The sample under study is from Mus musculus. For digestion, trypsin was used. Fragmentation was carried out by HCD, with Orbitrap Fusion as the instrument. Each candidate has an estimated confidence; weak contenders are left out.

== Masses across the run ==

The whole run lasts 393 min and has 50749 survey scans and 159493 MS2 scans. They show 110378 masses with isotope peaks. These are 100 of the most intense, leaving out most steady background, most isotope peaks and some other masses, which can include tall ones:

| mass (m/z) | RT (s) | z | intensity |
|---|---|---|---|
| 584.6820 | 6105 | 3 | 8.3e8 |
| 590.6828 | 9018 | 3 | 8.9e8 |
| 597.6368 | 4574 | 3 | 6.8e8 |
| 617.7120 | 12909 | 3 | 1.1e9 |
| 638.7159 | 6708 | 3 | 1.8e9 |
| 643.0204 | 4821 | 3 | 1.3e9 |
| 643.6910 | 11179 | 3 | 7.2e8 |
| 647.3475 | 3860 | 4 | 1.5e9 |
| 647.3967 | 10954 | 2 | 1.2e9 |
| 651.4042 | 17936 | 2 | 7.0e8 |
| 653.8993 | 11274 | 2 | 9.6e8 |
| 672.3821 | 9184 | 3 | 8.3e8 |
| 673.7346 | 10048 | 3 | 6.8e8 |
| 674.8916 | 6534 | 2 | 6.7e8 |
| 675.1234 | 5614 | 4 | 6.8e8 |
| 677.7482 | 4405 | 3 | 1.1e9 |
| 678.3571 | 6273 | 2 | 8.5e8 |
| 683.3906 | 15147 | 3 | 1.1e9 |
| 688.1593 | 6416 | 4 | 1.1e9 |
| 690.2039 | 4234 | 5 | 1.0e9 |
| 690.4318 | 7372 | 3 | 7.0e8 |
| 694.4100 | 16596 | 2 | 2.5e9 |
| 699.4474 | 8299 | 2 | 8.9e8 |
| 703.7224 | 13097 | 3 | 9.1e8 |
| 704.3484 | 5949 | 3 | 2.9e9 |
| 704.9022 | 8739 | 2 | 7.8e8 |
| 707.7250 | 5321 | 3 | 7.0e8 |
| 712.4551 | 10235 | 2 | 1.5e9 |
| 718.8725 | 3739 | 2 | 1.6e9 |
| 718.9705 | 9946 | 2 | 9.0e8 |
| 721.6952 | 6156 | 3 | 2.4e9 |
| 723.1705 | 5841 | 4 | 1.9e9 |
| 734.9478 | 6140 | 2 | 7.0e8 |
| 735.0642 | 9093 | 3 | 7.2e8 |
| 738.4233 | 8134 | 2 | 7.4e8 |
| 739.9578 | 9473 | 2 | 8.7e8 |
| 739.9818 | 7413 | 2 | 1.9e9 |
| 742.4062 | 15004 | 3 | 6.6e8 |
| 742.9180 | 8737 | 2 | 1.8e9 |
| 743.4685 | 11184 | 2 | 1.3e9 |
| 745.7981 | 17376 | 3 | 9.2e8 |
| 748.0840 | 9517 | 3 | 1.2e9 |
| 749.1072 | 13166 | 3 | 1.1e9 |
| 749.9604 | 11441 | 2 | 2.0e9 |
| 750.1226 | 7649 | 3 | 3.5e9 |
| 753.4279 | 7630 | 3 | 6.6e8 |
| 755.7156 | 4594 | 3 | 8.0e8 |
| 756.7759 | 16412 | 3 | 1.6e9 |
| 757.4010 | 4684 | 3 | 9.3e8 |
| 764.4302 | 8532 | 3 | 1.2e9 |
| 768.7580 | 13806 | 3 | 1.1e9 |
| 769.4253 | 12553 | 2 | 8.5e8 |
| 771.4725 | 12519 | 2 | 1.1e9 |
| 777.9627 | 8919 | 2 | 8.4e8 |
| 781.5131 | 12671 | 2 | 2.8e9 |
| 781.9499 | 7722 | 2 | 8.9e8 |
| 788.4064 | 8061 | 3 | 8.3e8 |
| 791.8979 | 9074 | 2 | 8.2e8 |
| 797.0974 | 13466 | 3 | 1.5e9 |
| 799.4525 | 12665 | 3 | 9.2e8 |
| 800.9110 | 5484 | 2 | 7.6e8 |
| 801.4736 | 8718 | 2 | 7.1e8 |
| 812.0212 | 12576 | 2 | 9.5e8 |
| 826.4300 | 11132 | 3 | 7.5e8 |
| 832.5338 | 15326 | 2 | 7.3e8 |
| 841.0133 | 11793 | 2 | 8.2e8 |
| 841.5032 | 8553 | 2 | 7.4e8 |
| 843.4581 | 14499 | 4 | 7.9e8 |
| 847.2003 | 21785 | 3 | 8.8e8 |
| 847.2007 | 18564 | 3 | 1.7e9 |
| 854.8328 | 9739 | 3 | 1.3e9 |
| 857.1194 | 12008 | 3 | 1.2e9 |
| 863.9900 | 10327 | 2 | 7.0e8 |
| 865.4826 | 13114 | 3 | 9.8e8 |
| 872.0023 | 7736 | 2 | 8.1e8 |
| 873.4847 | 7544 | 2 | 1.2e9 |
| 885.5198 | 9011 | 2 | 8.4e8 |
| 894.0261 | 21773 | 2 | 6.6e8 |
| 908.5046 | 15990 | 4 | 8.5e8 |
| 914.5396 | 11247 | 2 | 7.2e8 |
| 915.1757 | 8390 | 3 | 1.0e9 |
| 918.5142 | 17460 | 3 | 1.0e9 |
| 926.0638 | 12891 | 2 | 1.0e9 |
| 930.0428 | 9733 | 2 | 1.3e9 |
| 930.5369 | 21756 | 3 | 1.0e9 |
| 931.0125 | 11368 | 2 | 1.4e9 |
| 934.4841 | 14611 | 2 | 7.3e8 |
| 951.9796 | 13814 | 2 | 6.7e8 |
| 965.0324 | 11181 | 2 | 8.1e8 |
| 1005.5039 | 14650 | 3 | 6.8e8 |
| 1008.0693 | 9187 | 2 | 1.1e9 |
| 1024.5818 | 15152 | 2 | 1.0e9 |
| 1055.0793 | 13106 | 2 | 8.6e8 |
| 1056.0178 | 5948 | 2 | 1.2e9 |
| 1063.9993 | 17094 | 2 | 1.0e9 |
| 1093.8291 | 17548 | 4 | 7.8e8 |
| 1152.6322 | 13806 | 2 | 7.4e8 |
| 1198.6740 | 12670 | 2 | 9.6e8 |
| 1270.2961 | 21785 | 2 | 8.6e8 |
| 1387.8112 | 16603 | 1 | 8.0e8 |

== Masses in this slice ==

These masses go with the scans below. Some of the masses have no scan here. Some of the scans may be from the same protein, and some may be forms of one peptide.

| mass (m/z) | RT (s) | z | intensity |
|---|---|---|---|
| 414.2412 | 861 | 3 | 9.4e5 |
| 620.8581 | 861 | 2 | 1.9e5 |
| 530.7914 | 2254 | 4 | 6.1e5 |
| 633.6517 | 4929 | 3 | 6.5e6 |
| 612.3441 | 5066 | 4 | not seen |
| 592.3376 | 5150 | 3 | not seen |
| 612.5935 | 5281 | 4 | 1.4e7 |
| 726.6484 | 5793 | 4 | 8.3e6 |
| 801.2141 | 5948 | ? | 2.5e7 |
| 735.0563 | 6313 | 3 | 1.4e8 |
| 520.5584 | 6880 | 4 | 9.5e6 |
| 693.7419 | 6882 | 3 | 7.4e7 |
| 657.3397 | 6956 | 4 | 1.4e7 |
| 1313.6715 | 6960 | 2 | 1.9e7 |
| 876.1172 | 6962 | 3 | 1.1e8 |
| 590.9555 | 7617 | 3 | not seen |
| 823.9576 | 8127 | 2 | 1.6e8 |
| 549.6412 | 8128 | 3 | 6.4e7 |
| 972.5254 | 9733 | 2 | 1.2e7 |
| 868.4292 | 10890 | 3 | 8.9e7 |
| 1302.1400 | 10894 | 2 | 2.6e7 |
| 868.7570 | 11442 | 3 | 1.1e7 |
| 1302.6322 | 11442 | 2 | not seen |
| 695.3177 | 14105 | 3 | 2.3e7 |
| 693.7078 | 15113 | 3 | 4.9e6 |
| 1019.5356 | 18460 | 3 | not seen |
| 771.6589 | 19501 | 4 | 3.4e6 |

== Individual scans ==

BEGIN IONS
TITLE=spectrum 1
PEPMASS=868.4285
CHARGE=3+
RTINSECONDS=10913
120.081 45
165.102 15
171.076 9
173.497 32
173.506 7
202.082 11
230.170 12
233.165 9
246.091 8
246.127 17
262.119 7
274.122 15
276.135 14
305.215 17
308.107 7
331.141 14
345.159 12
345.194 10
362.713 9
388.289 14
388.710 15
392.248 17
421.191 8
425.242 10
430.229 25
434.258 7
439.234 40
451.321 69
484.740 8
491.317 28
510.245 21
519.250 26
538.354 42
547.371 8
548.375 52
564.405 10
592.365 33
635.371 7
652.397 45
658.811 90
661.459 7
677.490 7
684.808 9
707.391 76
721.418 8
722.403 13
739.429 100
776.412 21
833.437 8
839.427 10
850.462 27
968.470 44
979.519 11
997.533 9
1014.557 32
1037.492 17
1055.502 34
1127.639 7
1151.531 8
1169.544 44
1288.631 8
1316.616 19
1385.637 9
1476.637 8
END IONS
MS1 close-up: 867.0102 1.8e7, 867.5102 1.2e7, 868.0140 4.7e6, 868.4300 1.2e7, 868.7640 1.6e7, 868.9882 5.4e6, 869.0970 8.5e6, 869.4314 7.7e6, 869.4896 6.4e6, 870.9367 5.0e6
Matched peaks: 451.321 y1 +K[TMTpro] | 538.354 y2 +S | 652.397 y3 +N | 739.429 y4 +S | 1014.557 y6 +FQ | 1127.639 y7 +L | 392.248 b1 +[TMTpro]-S | 491.317 b2 +V | 592.365 b3 +T | 707.391 b4 +D | 968.470 b6 +C[Carbamidomethyl]T | 1055.502 b7 +S | 1169.544 b8 +N | 1316.616 b9 +F | 1476.637 b10 +C[Carbamidomethyl] | 635.371 y3-NH3 | 721.418 y4-H2O | 722.403 y4-NH3 | 850.462 y5-NH3 | 425.242 y5-H2O^2 | 997.533 y6-NH3 | 1037.492 b7-H2O | 1151.531 b8-H2O | 202.082 internal-SN | 246.127 internal-C[Carbamidomethyl]L-CO | 262.119 internal-NF | 274.122 internal-C[Carbamidomethyl]L | 276.135 internal-FQ | 308.107 internal-FC[Carbamidomethyl] | 421.191 internal-FC[Carbamidomethyl]L | 120.081 immonium F | 305.215 cleaved tag
Top hit: [TMTpro]-SVTDC[Carbamidomethyl]TSNFC[Carbamidomethyl]LFQSNSK[TMTpro]
Conf.: 99%
Other candidates: none
Source protein: Serotransferrin (TF, Q29443, Bos taurus), a common contaminant

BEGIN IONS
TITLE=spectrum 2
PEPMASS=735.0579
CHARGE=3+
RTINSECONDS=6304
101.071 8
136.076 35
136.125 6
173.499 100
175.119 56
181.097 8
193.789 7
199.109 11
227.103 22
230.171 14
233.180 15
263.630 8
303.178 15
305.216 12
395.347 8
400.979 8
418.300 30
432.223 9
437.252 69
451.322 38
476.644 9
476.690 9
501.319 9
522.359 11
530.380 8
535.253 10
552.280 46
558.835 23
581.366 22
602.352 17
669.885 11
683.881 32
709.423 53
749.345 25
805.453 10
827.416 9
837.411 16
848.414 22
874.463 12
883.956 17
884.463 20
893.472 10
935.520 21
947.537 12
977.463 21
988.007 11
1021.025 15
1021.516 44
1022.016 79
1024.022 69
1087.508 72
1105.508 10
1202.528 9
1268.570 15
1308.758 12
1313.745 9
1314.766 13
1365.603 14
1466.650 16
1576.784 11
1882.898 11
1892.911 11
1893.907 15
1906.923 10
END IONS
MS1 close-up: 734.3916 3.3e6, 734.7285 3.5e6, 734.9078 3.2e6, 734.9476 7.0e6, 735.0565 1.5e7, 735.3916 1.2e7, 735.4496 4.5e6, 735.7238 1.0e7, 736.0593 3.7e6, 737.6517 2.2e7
Matched peaks: 175.119 y1 +R | 437.252 y3 +YV | 552.280 y4 +D | 837.411 y7 +LGD | 1087.508 y9 +SY | 1202.528 y10 +D | 1365.603 y11 +Y | 1466.650 y12 +T | 501.319 b3^2 +[TMTpro]-K[TMTpro]TY | 558.835 b4^2 +D | 602.352 b5^2 +S | 683.881 b6^2 +Y | 883.956 b10^2 | 535.253 y4-NH3 | 136.076 immonium Y | 305.216 cleaved tag | 884.463 b10^2 M+1
Top hit: [TMTpro]-K[TMTpro]TYDSYLGDDYVR
Conf.: 99%
Other candidates: none
Source protein: Serotransferrin (TF, Q29443, Bos taurus), a common contaminant
Likely co-fragmented peptide: [TMTpro]-LYQPEYQEVSTEEQR [z=3] - 303.178 y2 | 432.223 y3 | 581.366 b2 | 709.423 b3 | 749.345 y6 | 848.414 y7 | 935.520 b5 | 977.463 y8

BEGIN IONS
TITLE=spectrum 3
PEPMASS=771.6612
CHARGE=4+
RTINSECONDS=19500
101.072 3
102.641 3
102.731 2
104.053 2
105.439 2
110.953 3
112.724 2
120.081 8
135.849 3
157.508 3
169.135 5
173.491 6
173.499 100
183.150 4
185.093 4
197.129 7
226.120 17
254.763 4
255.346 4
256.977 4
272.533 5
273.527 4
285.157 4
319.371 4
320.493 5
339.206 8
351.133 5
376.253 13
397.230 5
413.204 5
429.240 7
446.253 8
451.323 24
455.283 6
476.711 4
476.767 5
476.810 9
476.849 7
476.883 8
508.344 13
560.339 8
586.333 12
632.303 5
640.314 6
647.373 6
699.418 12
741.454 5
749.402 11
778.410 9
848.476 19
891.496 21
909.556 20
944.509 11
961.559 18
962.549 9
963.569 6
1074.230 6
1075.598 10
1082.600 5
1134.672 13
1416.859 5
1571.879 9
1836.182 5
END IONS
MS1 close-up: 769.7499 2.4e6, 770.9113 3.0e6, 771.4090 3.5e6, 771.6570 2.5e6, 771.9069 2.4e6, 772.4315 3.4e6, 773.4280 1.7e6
Matched peaks: none made
Top hit: no peptide assigned

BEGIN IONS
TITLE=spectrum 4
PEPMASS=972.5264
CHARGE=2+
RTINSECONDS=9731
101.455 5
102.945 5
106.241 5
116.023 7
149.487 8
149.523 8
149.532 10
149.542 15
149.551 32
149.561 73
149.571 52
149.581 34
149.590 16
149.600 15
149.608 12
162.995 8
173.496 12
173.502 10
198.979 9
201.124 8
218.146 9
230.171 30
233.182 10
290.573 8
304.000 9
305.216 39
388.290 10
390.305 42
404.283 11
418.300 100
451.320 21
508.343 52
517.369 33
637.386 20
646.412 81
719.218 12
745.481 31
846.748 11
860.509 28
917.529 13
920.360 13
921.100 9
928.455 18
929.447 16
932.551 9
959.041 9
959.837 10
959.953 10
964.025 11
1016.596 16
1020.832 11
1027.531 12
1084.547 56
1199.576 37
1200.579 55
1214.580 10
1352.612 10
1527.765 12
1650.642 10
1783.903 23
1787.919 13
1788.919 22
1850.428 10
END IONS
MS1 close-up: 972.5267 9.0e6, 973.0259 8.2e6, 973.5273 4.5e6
Matched peaks: 451.320 y1 +K[TMTpro] | 508.343 y2 +G | 637.386 y3 +E | 928.455 y5 +C[Carbamidomethyl]M | 1027.531 y6 +V | 1084.547 y7 +G | 1199.576 y8 +N[Deamidated] | 418.300 b1 +[TMTpro]-I | 517.369 b2 +V | 646.412 b3 +E | 745.481 b4 +V | 860.509 b5 +N[Deamidated] | 917.529 b6 +G | 1016.596 b7 +V | 390.305 a1 | 305.216 cleaved tag | 1200.579 y8 M+1
Top hit: [TMTpro]-IVEVN[Deamidated]GVC[Carbamidomethyl]MEGK[TMTpro]
Conf.: 99%
Other candidates: none
Source protein: Na(+)/H(+) exchange regulatory cofactor NHE-RF1 (Nherf1, P70441)

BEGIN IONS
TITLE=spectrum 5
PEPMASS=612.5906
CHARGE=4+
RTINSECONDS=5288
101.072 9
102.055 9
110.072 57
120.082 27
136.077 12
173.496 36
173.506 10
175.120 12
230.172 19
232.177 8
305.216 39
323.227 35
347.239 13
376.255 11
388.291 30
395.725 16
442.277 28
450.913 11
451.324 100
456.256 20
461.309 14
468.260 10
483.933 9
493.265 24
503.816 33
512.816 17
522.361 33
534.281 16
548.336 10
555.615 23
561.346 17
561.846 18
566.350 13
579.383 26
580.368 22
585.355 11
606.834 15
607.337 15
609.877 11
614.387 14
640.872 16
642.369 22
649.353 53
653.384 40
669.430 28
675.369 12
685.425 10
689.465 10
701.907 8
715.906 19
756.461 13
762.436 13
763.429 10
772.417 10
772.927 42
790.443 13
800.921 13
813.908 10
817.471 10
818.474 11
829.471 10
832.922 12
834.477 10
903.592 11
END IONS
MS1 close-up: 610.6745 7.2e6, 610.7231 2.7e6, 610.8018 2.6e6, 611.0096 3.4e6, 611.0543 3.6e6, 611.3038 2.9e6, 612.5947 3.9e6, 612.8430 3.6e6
Matched peaks: 451.324 y1 +K[TMTpro] | 566.350 y2 +D | 653.384 y3 +S | 790.443 y4 +H | 395.725 y4^2 | 503.816 b4^2 | 642.369 b7^2 +GYG | 715.906 b8^2 +F | 772.927 b9^2 +N | 829.471 b10^2 +L | 548.336 y2-H2O | 110.072 immonium H | 120.082 immonium F | 136.077 immonium Y | 305.216 cleaved tag
Top hit: [TMTpro]-K[TMTpro]GPN[Deamidated]GYGFNLHSDK[TMTpro]
Conf.: 95%
Other candidates: none
Source protein: Na(+)/H(+) exchange regulatory cofactor NHE-RF1 (Nherf1, P70441)

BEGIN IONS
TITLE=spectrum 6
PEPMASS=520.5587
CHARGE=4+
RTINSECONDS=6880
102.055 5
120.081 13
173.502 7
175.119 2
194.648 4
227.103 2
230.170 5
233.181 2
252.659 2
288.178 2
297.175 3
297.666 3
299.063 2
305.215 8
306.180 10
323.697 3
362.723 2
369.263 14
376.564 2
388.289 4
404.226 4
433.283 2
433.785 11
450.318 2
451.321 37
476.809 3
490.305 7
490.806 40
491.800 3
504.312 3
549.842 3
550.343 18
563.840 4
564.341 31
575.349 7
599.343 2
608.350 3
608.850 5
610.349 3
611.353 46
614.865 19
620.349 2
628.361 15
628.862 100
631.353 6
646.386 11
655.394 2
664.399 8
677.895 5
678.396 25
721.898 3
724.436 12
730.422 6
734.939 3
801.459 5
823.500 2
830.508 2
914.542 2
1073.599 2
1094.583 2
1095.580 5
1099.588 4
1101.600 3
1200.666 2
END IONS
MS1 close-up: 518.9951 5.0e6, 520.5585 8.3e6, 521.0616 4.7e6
Matched peaks: 451.321 y1 +K[TMTpro] | 611.353 y2 +C[Carbamidomethyl] | 306.180 y2^2 | 724.436 y3 +L | 362.723 y3^2 | 823.500 y4 +V | 369.263 b1^2 +[TMTpro]-K[TMTpro] | 433.785 b2^2 +E | 490.806 b3^2 +N | 564.341 b4^2 +F | 628.862 b5^2 +E | 678.396 b6^2 +V | 734.939 b7^2 +L | 297.666 y2-NH3^2 | 620.349 b5-NH3^2 | 102.055 immonium E | 120.081 immonium F | 305.215 cleaved tag
Top hit: [TMTpro]-K[TMTpro]ENFEVLC[Carbamidomethyl]K[TMTpro]
Conf.: 99%
Other candidates: none
Source protein: Serotransferrin (TF, Q29443, Bos taurus), a common contaminant
Likely co-fragmented peptide: [TMTpro]-AQAALAVNISAAR [z=3] - 175.119 y1 | 404.226 y4 | 504.312 b2 | 575.349 b3 | 631.353 y6 | 646.386 b4 | 730.422 y7 | 801.459 y8 | 830.508 b6 | 914.542 y9

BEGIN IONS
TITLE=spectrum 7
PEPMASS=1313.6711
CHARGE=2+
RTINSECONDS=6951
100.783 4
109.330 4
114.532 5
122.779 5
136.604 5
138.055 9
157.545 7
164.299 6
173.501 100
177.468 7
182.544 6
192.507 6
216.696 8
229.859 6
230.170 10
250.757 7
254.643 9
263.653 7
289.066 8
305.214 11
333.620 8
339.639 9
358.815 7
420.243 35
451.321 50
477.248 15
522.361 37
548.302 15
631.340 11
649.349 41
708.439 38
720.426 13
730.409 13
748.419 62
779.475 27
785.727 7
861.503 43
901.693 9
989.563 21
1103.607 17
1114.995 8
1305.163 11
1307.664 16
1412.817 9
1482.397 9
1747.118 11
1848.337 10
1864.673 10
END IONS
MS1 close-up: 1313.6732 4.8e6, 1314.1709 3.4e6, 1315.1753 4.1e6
Matched peaks: 451.321 y1 +K[TMTpro] | 522.361 y2 +A | 708.439 y3 +W | 779.475 y4 +A | 1307.664 y9 | 420.243 b1 +[TMTpro]-D | 548.302 b2 +Q | 649.349 b3 +T | 748.419 b4 +V | 861.503 b5 +I | 989.563 b6 +Q | 1103.607 b7 +N | 631.340 b3-H2O | 730.409 b4-H2O | 720.426 a4 | 1305.163 precursor-NH3^2 | 305.214 cleaved tag
Top hit: [TMTpro]-DQTVIQNTDGNNNEAWAK[TMTpro]
Conf.: 99%
Other candidates: none
Source protein: Serotransferrin (TF, Q29443, Bos taurus), a common contaminant

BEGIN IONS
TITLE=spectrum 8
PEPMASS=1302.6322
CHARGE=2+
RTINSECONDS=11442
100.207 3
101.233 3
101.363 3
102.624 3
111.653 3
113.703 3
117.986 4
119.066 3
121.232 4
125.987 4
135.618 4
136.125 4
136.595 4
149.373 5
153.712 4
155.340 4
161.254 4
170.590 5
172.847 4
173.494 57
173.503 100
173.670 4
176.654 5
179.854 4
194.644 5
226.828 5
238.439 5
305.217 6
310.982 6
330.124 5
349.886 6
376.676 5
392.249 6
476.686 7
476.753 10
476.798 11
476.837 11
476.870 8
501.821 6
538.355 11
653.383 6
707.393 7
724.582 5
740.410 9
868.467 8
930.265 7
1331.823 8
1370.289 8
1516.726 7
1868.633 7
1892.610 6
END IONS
Relative to scan 1, this peptide measures about 0.99 Da heavier. The peaks in common include scan 1's b1, b4 and y2. Shifted by that mass: scan 1's y3 to 653.383, y4 to 740.410.
Matched peaks: 538.355 y2 +SK[TMTpro] | 653.383 y3 +N[Deamidated] | 740.410 y4 +S | 868.467 y5 +Q | 392.249 b1 +[TMTpro]-S | 707.393 b4 +VTD | 305.217 cleaved tag
Top hit: [TMTpro]-SVTDC[Carbamidomethyl]TSNFC[Carbamidomethyl]LFQSN[Deamidated]SK[TMTpro]
Conf.: 85%
Other candidates: none
Source protein: Serotransferrin (TF, Q29443, Bos taurus), a common contaminant

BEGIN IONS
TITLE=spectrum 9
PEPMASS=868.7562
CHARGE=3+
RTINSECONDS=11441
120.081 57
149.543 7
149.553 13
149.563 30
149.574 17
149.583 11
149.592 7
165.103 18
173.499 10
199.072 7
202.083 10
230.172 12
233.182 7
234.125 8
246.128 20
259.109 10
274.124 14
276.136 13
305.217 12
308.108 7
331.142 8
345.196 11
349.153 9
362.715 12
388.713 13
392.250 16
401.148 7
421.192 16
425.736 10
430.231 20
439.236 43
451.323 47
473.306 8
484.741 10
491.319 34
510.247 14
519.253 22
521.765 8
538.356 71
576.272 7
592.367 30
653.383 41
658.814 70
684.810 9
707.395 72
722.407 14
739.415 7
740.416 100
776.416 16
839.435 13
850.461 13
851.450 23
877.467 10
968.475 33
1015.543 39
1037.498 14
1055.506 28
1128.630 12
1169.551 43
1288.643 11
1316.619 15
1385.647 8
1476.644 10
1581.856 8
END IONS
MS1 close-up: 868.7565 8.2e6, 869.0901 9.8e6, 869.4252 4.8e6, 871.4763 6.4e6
The same neutral mass as scan 8, in a different charge state and at about the same time. Shared peaks include that scan's b1, b4, y2, y3 and y4.
Matched peaks: 451.323 y1 +K[TMTpro] | 538.356 y2 +S | 653.383 y3 +N[Deamidated] | 740.416 y4 +S | 1015.543 y6 +FQ | 1128.630 y7 +L | 392.250 b1 +[TMTpro]-S | 491.319 b2 +V | 592.367 b3 +T | 707.395 b4 +D | 968.475 b6 +C[Carbamidomethyl]T | 1055.506 b7 +S | 1169.551 b8 +N | 1316.619 b9 +F | 1476.644 b10 +C[Carbamidomethyl] | 722.407 y4-H2O | 850.461 y5-H2O | 851.450 y5-NH3 | 425.736 y5-H2O^2 | 473.306 b2-H2O | 1037.498 b7-H2O | 202.083 internal-SN | 246.128 internal-C[Carbamidomethyl]L-CO | 274.124 internal-C[Carbamidomethyl]L | 276.136 internal-FQ | 308.108 internal-FC[Carbamidomethyl] | 331.142 internal-SNF-H2O | 349.153 internal-SNF | 421.192 internal-FC[Carbamidomethyl]L | 120.081 immonium F | 305.217 cleaved tag
Top hit: [TMTpro]-SVTDC[Carbamidomethyl]TSNFC[Carbamidomethyl]LFQSN[Deamidated]SK[TMTpro]
Conf.: 99%
Other candidates: none
Source protein: Serotransferrin (TF, Q29443, Bos taurus), a common contaminant

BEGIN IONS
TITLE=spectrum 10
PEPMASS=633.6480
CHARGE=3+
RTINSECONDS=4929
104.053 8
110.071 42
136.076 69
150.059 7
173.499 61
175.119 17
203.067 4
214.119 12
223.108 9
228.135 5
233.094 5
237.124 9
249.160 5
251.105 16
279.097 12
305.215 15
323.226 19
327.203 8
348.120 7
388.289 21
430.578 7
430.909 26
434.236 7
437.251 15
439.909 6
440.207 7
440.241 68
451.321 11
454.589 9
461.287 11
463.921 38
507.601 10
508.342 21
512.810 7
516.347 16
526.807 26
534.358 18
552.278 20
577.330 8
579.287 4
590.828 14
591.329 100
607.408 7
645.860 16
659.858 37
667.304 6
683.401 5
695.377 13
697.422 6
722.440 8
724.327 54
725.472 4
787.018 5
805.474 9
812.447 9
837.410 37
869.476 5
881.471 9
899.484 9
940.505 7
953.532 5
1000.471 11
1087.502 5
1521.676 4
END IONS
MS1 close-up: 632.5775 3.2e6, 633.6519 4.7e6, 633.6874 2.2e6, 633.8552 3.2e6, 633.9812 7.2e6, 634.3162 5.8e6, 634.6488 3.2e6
Relative to scan 2, this peptide measures about 304.23 Da lighter. Recurring here: that scan's y1, y3, y4, y7 and y9.
Matched peaks: 175.119 y1 +R | 437.251 y3 +YV | 552.278 y4 +D | 667.304 y5 +D | 724.327 y6 +G | 837.410 y7 +L | 1000.471 y8 +Y | 1087.502 y9 +S | 534.358 b2 +K[TMTpro]T | 697.422 b3 +Y | 812.447 b4 +D | 899.484 b5 +S | 516.347 b2-H2O | 881.471 b5-H2O | 136.076 immonium Y | 305.215 cleaved tag
Top hit: K[TMTpro]TYDSYLGDDYVR
Conf.: 90%
Other candidates: none
Source protein: Serotransferrin (TF, Q29443, Bos taurus), a common contaminant

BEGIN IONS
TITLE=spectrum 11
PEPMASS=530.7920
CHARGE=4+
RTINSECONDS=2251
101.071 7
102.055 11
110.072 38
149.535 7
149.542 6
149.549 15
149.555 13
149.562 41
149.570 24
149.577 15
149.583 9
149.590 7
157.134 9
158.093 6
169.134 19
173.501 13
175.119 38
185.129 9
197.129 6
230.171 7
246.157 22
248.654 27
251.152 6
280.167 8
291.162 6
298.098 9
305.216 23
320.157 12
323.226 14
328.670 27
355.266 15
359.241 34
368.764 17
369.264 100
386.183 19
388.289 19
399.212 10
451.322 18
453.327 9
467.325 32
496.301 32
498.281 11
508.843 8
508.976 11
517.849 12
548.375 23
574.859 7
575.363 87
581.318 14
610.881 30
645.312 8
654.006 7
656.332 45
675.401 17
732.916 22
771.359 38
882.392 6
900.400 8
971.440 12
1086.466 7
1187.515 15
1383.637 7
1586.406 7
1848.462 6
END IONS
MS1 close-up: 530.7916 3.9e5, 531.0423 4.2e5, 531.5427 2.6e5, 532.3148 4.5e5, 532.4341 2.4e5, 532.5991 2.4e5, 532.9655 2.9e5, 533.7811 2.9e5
Matched peaks: 175.119 y1 +R | 246.157 y2 +A | 359.241 y3 +L | 496.301 y4 +H | 248.654 y4^2 | 656.332 y5 +C[Carbamidomethyl] | 328.670 y5^2 | 771.359 y6 +N[Deamidated] | 386.183 y6^2 | 900.400 y7 +E | 971.440 y8 +A | 1086.466 y9 +D | 1187.515 y10 +T | 1383.637 y12 +PV | 369.264 b1^2 +[TMTpro]-K[TMTpro] | 467.325 b3^2 +PV | 517.849 b4^2 +T | 575.363 b5^2 +D | 610.881 b6^2 +A | 675.401 b7^2 +E | 732.916 b8^2 +N[Deamidated] | 158.093 y1-NH3 | 320.157 y5-NH3^2 | 882.392 y7-H2O | 508.843 b4-H2O^2 | 157.134 internal-LA-CO | 169.134 internal-PV-CO | 185.129 internal-LA | 197.129 internal-PV | 251.152 internal-HL | 298.098 internal-C[Carbamidomethyl]H | 102.055 immonium E | 110.072 immonium H | 305.216 cleaved tag
Top hit: [TMTpro]-K[TMTpro]PVTDAEN[Deamidated]C[Carbamidomethyl]HLAR
Conf.: 99%
Other candidates: none
Source protein: Serotransferrin (TF, Q29443, Bos taurus), a common contaminant

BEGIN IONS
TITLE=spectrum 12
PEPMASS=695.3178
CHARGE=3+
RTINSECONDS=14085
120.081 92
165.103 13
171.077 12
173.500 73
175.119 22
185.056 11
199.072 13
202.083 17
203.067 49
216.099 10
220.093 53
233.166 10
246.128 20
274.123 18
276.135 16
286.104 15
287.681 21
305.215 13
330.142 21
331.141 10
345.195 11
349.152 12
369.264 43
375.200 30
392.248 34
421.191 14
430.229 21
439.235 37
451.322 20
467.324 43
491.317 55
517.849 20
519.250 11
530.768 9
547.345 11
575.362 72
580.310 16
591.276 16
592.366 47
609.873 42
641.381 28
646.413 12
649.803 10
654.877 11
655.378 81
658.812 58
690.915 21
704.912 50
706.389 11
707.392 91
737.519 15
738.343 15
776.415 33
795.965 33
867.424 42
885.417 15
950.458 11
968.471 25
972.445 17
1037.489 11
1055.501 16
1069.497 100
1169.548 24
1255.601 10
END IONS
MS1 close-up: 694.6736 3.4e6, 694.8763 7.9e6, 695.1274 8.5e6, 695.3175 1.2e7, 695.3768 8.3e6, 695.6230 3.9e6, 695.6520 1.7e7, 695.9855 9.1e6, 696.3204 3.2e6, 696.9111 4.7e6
Compared with scan 1, this peptide measures about 519.33 Da lighter. Shared peaks include scan 1's b1, b2, b3, b4, b6, b7 and b8. Shifted by that mass: scan 1's y4 to 220.093 (y2 here).
Matched peaks: 220.093 y2 +SN | 392.248 b1 +[TMTpro]-S | 491.317 b2 +V | 592.366 b3 +T | 707.392 b4 +D | 867.424 b5 +C[Carbamidomethyl] | 968.471 b6 +T | 1055.501 b7 +S | 1169.548 b8 +N | 202.083 y2-H2O | 203.067 y2-NH3 | 330.142 y3-H2O | 591.276 y5-NH3 | 950.458 b6-H2O | 1037.489 b7-H2O | 331.141 internal-SNF-H2O | 349.152 internal-SNF | 421.191 internal-FC[Carbamidomethyl]L | 120.081 immonium F | 305.215 cleaved tag
Top hit: [TMTpro]-SVTDC[Carbamidomethyl]TSNFC[Carbamidomethyl]LFQSN
Conf.: 99%
Other candidates: none
Source protein: Serotransferrin (TF, Q29443, Bos taurus), a common contaminant

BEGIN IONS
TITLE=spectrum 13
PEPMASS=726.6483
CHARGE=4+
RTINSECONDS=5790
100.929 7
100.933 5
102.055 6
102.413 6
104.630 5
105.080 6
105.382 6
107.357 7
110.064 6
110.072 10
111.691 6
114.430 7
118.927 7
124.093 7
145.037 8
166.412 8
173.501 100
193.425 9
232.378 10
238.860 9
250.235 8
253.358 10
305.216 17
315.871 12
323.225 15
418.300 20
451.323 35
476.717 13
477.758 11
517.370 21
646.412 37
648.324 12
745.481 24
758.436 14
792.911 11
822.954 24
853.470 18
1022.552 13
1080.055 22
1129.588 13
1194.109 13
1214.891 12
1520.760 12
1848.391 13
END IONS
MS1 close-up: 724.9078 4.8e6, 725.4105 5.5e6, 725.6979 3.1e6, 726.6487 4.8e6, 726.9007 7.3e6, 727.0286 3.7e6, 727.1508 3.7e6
Matched peaks: 853.470 y7 | 477.758 y8^2 +T | 758.436 y10^2 +K[TMTpro]E | 822.954 y11^2 +E | 1022.552 y15^2 | 1080.055 y16^2 +N[Deamidated] | 1129.588 y17^2 +V | 1194.109 y18^2 +E | 418.300 b1 +[TMTpro]-L | 517.370 b2 +V | 646.412 b3 +E | 745.481 b4 +V | 102.055 immonium E | 110.072 immonium H | 305.216 cleaved tag
Top hit: [TMTpro]-LVEVN[Deamidated]GENVEK[TMTpro]ETHQQVVSR
Conf.: 80%
Other candidates: none
Source protein: Na(+)/H(+) exchange regulatory cofactor NHE-RF1 (Nherf1, P70441), if the peptide is right

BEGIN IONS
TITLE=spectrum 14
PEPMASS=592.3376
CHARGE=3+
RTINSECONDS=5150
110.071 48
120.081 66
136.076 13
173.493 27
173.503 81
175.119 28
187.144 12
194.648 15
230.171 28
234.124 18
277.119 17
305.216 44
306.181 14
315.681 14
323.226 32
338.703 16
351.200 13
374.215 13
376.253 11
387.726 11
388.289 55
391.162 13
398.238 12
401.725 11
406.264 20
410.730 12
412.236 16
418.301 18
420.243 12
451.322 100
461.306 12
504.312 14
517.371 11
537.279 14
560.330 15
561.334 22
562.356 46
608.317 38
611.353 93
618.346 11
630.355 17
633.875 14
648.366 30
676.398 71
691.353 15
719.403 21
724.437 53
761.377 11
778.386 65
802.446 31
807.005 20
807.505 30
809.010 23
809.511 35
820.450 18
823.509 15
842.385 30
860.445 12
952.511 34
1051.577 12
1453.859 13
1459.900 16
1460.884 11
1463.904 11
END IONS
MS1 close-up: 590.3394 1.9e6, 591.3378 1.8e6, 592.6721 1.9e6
Against scan 6, the neutral mass is about 304.21 Da lighter. The peaks in common include that scan's y1, y2, y2^2, y3 and y4. Moved by the same mass, divided by the ion's charge: scan 6's b3^2 to 338.703, b4^2 to 412.236.
Matched peaks: 451.322 y1 +K[TMTpro] | 611.353 y2 +C[Carbamidomethyl] | 306.181 y2^2 | 724.437 y3 +L | 823.509 y4 +V | 562.356 b2 +K[TMTpro]E | 676.398 b3 +N | 338.703 b3^2 | 412.236 b4^2 +F | 952.511 b5 +E | 1051.577 b6 +V | 391.162 internal-ENF | 120.081 immonium F | 305.216 cleaved tag
Top hit: K[TMTpro]ENFEVLC[Carbamidomethyl]K[TMTpro]
Conf.: 95%
Other candidates: none
Source protein: Serotransferrin (TF, Q29443, Bos taurus), a common contaminant

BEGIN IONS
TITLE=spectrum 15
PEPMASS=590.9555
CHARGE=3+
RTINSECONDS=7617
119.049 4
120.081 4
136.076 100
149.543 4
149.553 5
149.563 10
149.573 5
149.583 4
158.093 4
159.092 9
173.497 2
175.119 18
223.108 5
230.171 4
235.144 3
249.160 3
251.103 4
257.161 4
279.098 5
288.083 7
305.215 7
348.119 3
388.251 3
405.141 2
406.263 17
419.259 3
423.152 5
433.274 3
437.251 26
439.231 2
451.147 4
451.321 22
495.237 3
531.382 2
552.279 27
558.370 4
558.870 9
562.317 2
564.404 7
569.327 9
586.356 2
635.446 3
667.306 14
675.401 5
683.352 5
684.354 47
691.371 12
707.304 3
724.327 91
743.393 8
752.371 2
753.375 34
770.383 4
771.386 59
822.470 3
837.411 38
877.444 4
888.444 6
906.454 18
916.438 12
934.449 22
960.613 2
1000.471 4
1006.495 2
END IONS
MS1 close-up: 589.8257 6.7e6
Against scan 10, the neutral mass is about 128.08 Da lighter. Shared peaks include scan 10's y1, y3, y4, y5, y6, y7 and y8. Moved by the same mass: scan 10's b4 to 684.354 (b3 here).
Matched peaks: 175.119 y1 +R | 437.251 y3 +YV | 552.279 y4 +D | 667.306 y5 +D | 724.327 y6 +G | 837.411 y7 +L | 1000.471 y8 +Y | 406.263 b1 +[TMTpro]-T | 569.327 b2 +Y | 684.354 b3 +D | 771.386 b4 +S | 934.449 b5 +Y | 158.093 y1-NH3 | 257.161 y2-NH3 | 707.304 y6-NH3 | 753.375 b4-H2O | 916.438 b5-H2O | 743.393 a4 | 906.454 a5 | 223.108 internal-SY-CO | 251.103 internal-SY | 279.098 internal-YD | 288.083 internal-GDD | 451.147 internal-GDDY | 136.076 immonium Y | 305.215 cleaved tag
Top hit: [TMTpro]-TYDSYLGDDYVR
Conf.: 99%
Other candidates: none
Source protein: Serotransferrin (TF, Q29443, Bos taurus), a common contaminant

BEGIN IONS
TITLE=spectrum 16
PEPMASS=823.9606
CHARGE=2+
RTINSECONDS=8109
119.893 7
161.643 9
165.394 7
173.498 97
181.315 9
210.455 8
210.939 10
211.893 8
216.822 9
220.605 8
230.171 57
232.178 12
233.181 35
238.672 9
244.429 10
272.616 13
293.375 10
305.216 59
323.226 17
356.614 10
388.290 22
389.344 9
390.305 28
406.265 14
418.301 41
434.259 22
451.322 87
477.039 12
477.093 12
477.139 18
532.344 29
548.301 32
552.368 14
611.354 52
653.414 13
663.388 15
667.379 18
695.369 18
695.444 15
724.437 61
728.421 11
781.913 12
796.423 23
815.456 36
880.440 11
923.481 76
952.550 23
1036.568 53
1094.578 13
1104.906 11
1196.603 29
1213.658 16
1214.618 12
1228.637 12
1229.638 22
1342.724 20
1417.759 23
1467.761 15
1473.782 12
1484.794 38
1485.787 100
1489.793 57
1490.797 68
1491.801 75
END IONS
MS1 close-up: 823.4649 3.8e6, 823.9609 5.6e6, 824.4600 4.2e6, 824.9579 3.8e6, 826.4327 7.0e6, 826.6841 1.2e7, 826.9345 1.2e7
Compared with scan 14, the neutral mass is about 128.08 Da lighter. The peaks in common include that scan's y1, y2 and y3. Moved by the same mass: scan 14's b3 to 548.301 (b2 here), b6 to 923.481 (b5 here).
Matched peaks: 451.322 y1 +K[TMTpro] | 611.354 y2 +C[Carbamidomethyl] | 724.437 y3 +L | 952.550 y5 +EV | 1213.658 y7 +NF | 434.259 b1 +[TMTpro]-E | 548.301 b2 +N | 695.369 b3 +F | 923.481 b5 +EV | 1036.568 b6 +L | 1196.603 b7 +C[Carbamidomethyl] | 406.265 a1 | 667.379 a3 | 815.456 precursor-NH3^2 | 305.216 cleaved tag
Top hit: [TMTpro]-ENFEVLC[Carbamidomethyl]K[TMTpro]
Conf.: 99%
Other candidates: none
Source protein: Serotransferrin (TF, Q29443, Bos taurus), a common contaminant

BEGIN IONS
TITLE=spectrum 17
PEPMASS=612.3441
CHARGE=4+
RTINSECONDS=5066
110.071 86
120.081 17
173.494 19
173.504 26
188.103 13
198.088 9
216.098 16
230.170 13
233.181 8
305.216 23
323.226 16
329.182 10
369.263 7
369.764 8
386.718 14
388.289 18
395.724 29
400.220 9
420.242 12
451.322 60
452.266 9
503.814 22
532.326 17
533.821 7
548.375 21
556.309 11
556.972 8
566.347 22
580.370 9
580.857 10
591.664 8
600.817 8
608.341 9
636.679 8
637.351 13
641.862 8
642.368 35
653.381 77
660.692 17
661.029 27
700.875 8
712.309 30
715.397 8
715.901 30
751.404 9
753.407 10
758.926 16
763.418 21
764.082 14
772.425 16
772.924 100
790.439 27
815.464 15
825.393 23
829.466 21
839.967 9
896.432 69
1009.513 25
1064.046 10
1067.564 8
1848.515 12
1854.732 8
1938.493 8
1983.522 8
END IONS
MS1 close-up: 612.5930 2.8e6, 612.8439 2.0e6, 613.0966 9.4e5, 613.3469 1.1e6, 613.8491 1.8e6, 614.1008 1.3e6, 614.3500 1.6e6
Relative to scan 5, the neutral mass is about 0.99 Da lighter. The peaks in common include that scan's y1, y2, y3, y4 and y4^2. Shifted by that mass, divided by the ion's charge: scan 5's b9^2 to 772.425.
Matched peaks: 451.322 y1 +K[TMTpro] | 566.347 y2 +D | 653.381 y3 +S | 790.439 y4 +H | 395.724 y4^2 | 452.266 y5^2 +L | 369.263 b1^2 +[TMTpro]-K[TMTpro] | 772.425 b9^2 | 386.718 y4-H2O^2 | 763.418 b9-H2O^2 | 110.071 immonium H | 120.081 immonium F | 305.216 cleaved tag
Top hit: [TMTpro]-K[TMTpro]GPNGYGFNLHSDK[TMTpro]
Conf.: 99%
Other candidates: none
Source protein: Na(+)/H(+) exchange regulatory cofactor NHE-RF1 (Nherf1, P70441)

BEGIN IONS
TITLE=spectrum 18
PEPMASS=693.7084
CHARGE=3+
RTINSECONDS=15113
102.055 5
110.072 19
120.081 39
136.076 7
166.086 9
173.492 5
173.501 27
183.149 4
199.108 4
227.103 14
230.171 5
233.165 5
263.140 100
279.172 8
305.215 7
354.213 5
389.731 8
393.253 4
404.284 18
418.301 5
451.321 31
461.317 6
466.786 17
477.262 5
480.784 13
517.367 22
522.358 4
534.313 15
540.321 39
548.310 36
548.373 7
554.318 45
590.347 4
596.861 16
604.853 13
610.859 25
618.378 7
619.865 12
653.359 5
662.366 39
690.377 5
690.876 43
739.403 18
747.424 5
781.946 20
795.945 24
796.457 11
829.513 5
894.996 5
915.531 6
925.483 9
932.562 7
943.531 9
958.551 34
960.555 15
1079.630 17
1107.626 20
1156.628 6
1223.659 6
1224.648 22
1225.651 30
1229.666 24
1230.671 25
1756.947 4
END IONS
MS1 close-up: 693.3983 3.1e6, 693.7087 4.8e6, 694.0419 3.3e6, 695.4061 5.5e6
Matched peaks: 166.086 y1 +F | 263.140 y2 +P | 404.284 b1 +[TMTpro]-V | 517.367 b2 +I | 829.513 b5 +PSQ | 958.551 b6 +E | 548.310 b7^2 +H | 604.853 b8^2 +L | 662.366 b9^2 +D | 690.876 b10^2 +G | 739.403 b11^2 +P | 795.945 b12^2 +L | 653.359 b9-H2O^2 | 199.108 internal-PE-CO | 227.103 internal-PE | 102.055 immonium E | 110.072 immonium H | 120.081 immonium F | 305.215 cleaved tag
Top hit: [TMTpro]-VIPSQEHLDGPLPEPF
Conf.: 99%
Other candidates: none
Source protein: Na(+)/H(+) exchange regulatory cofactor NHE-RF1 (Nherf1, P70441)

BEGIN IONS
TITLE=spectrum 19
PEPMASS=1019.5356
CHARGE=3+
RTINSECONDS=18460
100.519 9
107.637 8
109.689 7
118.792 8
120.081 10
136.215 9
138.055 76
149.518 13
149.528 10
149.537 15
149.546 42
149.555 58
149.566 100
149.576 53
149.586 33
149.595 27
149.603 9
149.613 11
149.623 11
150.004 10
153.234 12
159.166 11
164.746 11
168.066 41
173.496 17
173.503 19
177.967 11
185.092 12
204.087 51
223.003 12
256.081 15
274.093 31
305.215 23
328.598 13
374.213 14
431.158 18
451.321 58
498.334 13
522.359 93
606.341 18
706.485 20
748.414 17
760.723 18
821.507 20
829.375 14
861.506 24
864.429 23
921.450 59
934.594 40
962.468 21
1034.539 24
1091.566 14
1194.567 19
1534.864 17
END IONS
Matched peaks: 451.321 y1 +K[TMTpro] | 522.359 y2 +A | 706.485 y4 +AI | 821.507 y5 +D | 934.594 y6 +L | 1534.864 y12 | 606.341 b3 +[TMTpro]-TEA | 864.429 b5 +EE | 921.450 b6 +G | 1034.539 b7 +L | 1194.567 b8 +C[Carbamidomethyl] | 431.158 internal-PSMD | 305.215 cleaved tag
Top hit: [TMTpro]-TEAEEGLC[Carbamidomethyl]LSQPSMDGILDAIAK[TMTpro]
Conf.: 99%
Other candidates: none
Source protein: Exocyst complex component 3 (Exoc3, Q6KAR6)

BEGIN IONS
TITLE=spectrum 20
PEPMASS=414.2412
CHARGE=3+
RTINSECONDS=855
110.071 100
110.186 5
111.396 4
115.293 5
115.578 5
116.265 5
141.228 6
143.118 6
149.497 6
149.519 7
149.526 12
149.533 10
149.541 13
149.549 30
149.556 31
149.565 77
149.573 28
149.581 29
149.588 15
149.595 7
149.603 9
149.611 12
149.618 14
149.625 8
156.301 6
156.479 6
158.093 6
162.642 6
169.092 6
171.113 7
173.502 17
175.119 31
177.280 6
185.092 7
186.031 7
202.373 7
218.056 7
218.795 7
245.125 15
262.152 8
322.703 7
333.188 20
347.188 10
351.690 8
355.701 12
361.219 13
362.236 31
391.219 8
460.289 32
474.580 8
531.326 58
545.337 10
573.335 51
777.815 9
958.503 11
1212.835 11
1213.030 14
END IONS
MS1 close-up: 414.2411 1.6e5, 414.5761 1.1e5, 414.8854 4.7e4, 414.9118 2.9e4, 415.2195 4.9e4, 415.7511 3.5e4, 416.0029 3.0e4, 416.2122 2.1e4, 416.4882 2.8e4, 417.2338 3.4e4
Matched peaks: 175.119 y1 +R | 262.152 y2 +S | 361.219 y3 +V | 460.289 y4 +V | 531.326 y5 +A | 362.236 b1 +[TMTpro]-G | 573.335 b3 +PN | 355.701 b4^2 +H | 391.219 b5^2 +A | 158.093 y1-NH3 | 245.125 y2-NH3 | 347.188 b4-NH3^2 | 545.337 a3 | 143.118 internal-AV-CO | 171.113 internal-AV | 110.071 immonium H
Top hit: [TMTpro]-GPNHAVVSR
Conf.: 99%
Other candidates: none
Source protein: Serotransferrin (TF, Q29443, Bos taurus), a common contaminant

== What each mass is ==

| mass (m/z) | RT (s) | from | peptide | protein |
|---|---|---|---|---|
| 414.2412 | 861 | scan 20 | [TMTpro]-GPNHAVVSR | TF of Bos taurus, a contaminant |
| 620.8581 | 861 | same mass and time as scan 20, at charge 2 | [TMTpro]-GPNHAVVSR | TF of Bos taurus, a contaminant |
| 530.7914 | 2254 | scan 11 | [TMTpro]-K[TMTpro]PVTDAEN[Deamidated]C[Carbamidomethyl]HLAR | TF of Bos taurus, a contaminant |
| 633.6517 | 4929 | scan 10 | K[TMTpro]TYDSYLGDDYVR | TF of Bos taurus, a contaminant |
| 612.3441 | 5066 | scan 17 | [TMTpro]-K[TMTpro]GPNGYGFNLHSDK[TMTpro] | Nherf1 |
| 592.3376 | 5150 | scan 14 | K[TMTpro]ENFEVLC[Carbamidomethyl]K[TMTpro] | TF of Bos taurus, a contaminant |
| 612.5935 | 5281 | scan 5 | [TMTpro]-K[TMTpro]GPN[Deamidated]GYGFNLHSDK[TMTpro] | Nherf1 |
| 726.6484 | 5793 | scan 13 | [TMTpro]-LVEVN[Deamidated]GENVEK[TMTpro]ETHQQVVSR (uncertain) | Nherf1, if the peptide is right |
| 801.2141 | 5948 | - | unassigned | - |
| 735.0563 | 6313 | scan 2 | [TMTpro]-K[TMTpro]TYDSYLGDDYVR | TF of Bos taurus, a contaminant |
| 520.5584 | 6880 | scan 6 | [TMTpro]-K[TMTpro]ENFEVLC[Carbamidomethyl]K[TMTpro] | TF of Bos taurus, a contaminant |
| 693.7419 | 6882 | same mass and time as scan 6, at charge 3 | [TMTpro]-K[TMTpro]ENFEVLC[Carbamidomethyl]K[TMTpro] | TF of Bos taurus, a contaminant |
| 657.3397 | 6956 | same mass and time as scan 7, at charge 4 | [TMTpro]-DQTVIQNTDGNNNEAWAK[TMTpro] | TF of Bos taurus, a contaminant |
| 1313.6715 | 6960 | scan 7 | [TMTpro]-DQTVIQNTDGNNNEAWAK[TMTpro] | TF of Bos taurus, a contaminant |
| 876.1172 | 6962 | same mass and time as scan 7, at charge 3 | [TMTpro]-DQTVIQNTDGNNNEAWAK[TMTpro] | TF of Bos taurus, a contaminant |
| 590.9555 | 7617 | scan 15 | [TMTpro]-TYDSYLGDDYVR | TF of Bos taurus, a contaminant |
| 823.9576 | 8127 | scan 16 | [TMTpro]-ENFEVLC[Carbamidomethyl]K[TMTpro] | TF of Bos taurus, a contaminant |
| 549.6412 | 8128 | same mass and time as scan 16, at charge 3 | [TMTpro]-ENFEVLC[Carbamidomethyl]K[TMTpro] | TF of Bos taurus, a contaminant |
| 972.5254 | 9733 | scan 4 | [TMTpro]-IVEVN[Deamidated]GVC[Carbamidomethyl]MEGK[TMTpro] | Nherf1 |
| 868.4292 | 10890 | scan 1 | [TMTpro]-SVTDC[Carbamidomethyl]TSNFC[Carbamidomethyl]LFQSNSK[TMTpro] | TF of Bos taurus, a contaminant |
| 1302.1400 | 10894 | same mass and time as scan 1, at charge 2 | [TMTpro]-SVTDC[Carbamidomethyl]TSNFC[Carbamidomethyl]LFQSNSK[TMTpro] | TF of Bos taurus, a contaminant |
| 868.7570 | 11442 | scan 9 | [TMTpro]-SVTDC[Carbamidomethyl]TSNFC[Carbamidomethyl]LFQSN[Deamidated]SK[TMTpro] | TF of Bos taurus, a contaminant |
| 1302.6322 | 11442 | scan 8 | [TMTpro]-SVTDC[Carbamidomethyl]TSNFC[Carbamidomethyl]LFQSN[Deamidated]SK[TMTpro] | TF of Bos taurus, a contaminant |
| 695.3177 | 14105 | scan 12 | [TMTpro]-SVTDC[Carbamidomethyl]TSNFC[Carbamidomethyl]LFQSN | TF of Bos taurus, a contaminant |
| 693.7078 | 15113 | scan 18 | [TMTpro]-VIPSQEHLDGPLPEPF | Nherf1 |
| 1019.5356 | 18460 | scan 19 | [TMTpro]-TEAEEGLC[Carbamidomethyl]LSQPSMDGILDAIAK[TMTpro] | Exoc3 |
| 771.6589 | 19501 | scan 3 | unassigned | - |

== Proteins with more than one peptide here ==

- Scans 1, 2, 6, 7, 8, 9, 10, 11, 12, 14, 15, 16 and 20: 9 peptides of Serotransferrin (TF, Q29443, Bos taurus), a common contaminant. These scans cover residues 561-578, 582-590, 595-616, 637-653 and 670-682 of its 704 residues.
- Scans 4, 5, 17 and 18: 3 peptides of Na(+)/H(+) exchange regulatory cofactor NHE-RF1 (Nherf1, P70441). These scans cover residues 154-167, 194-205 and 239-254 of its 355 residues. Scan 13 may belong here too.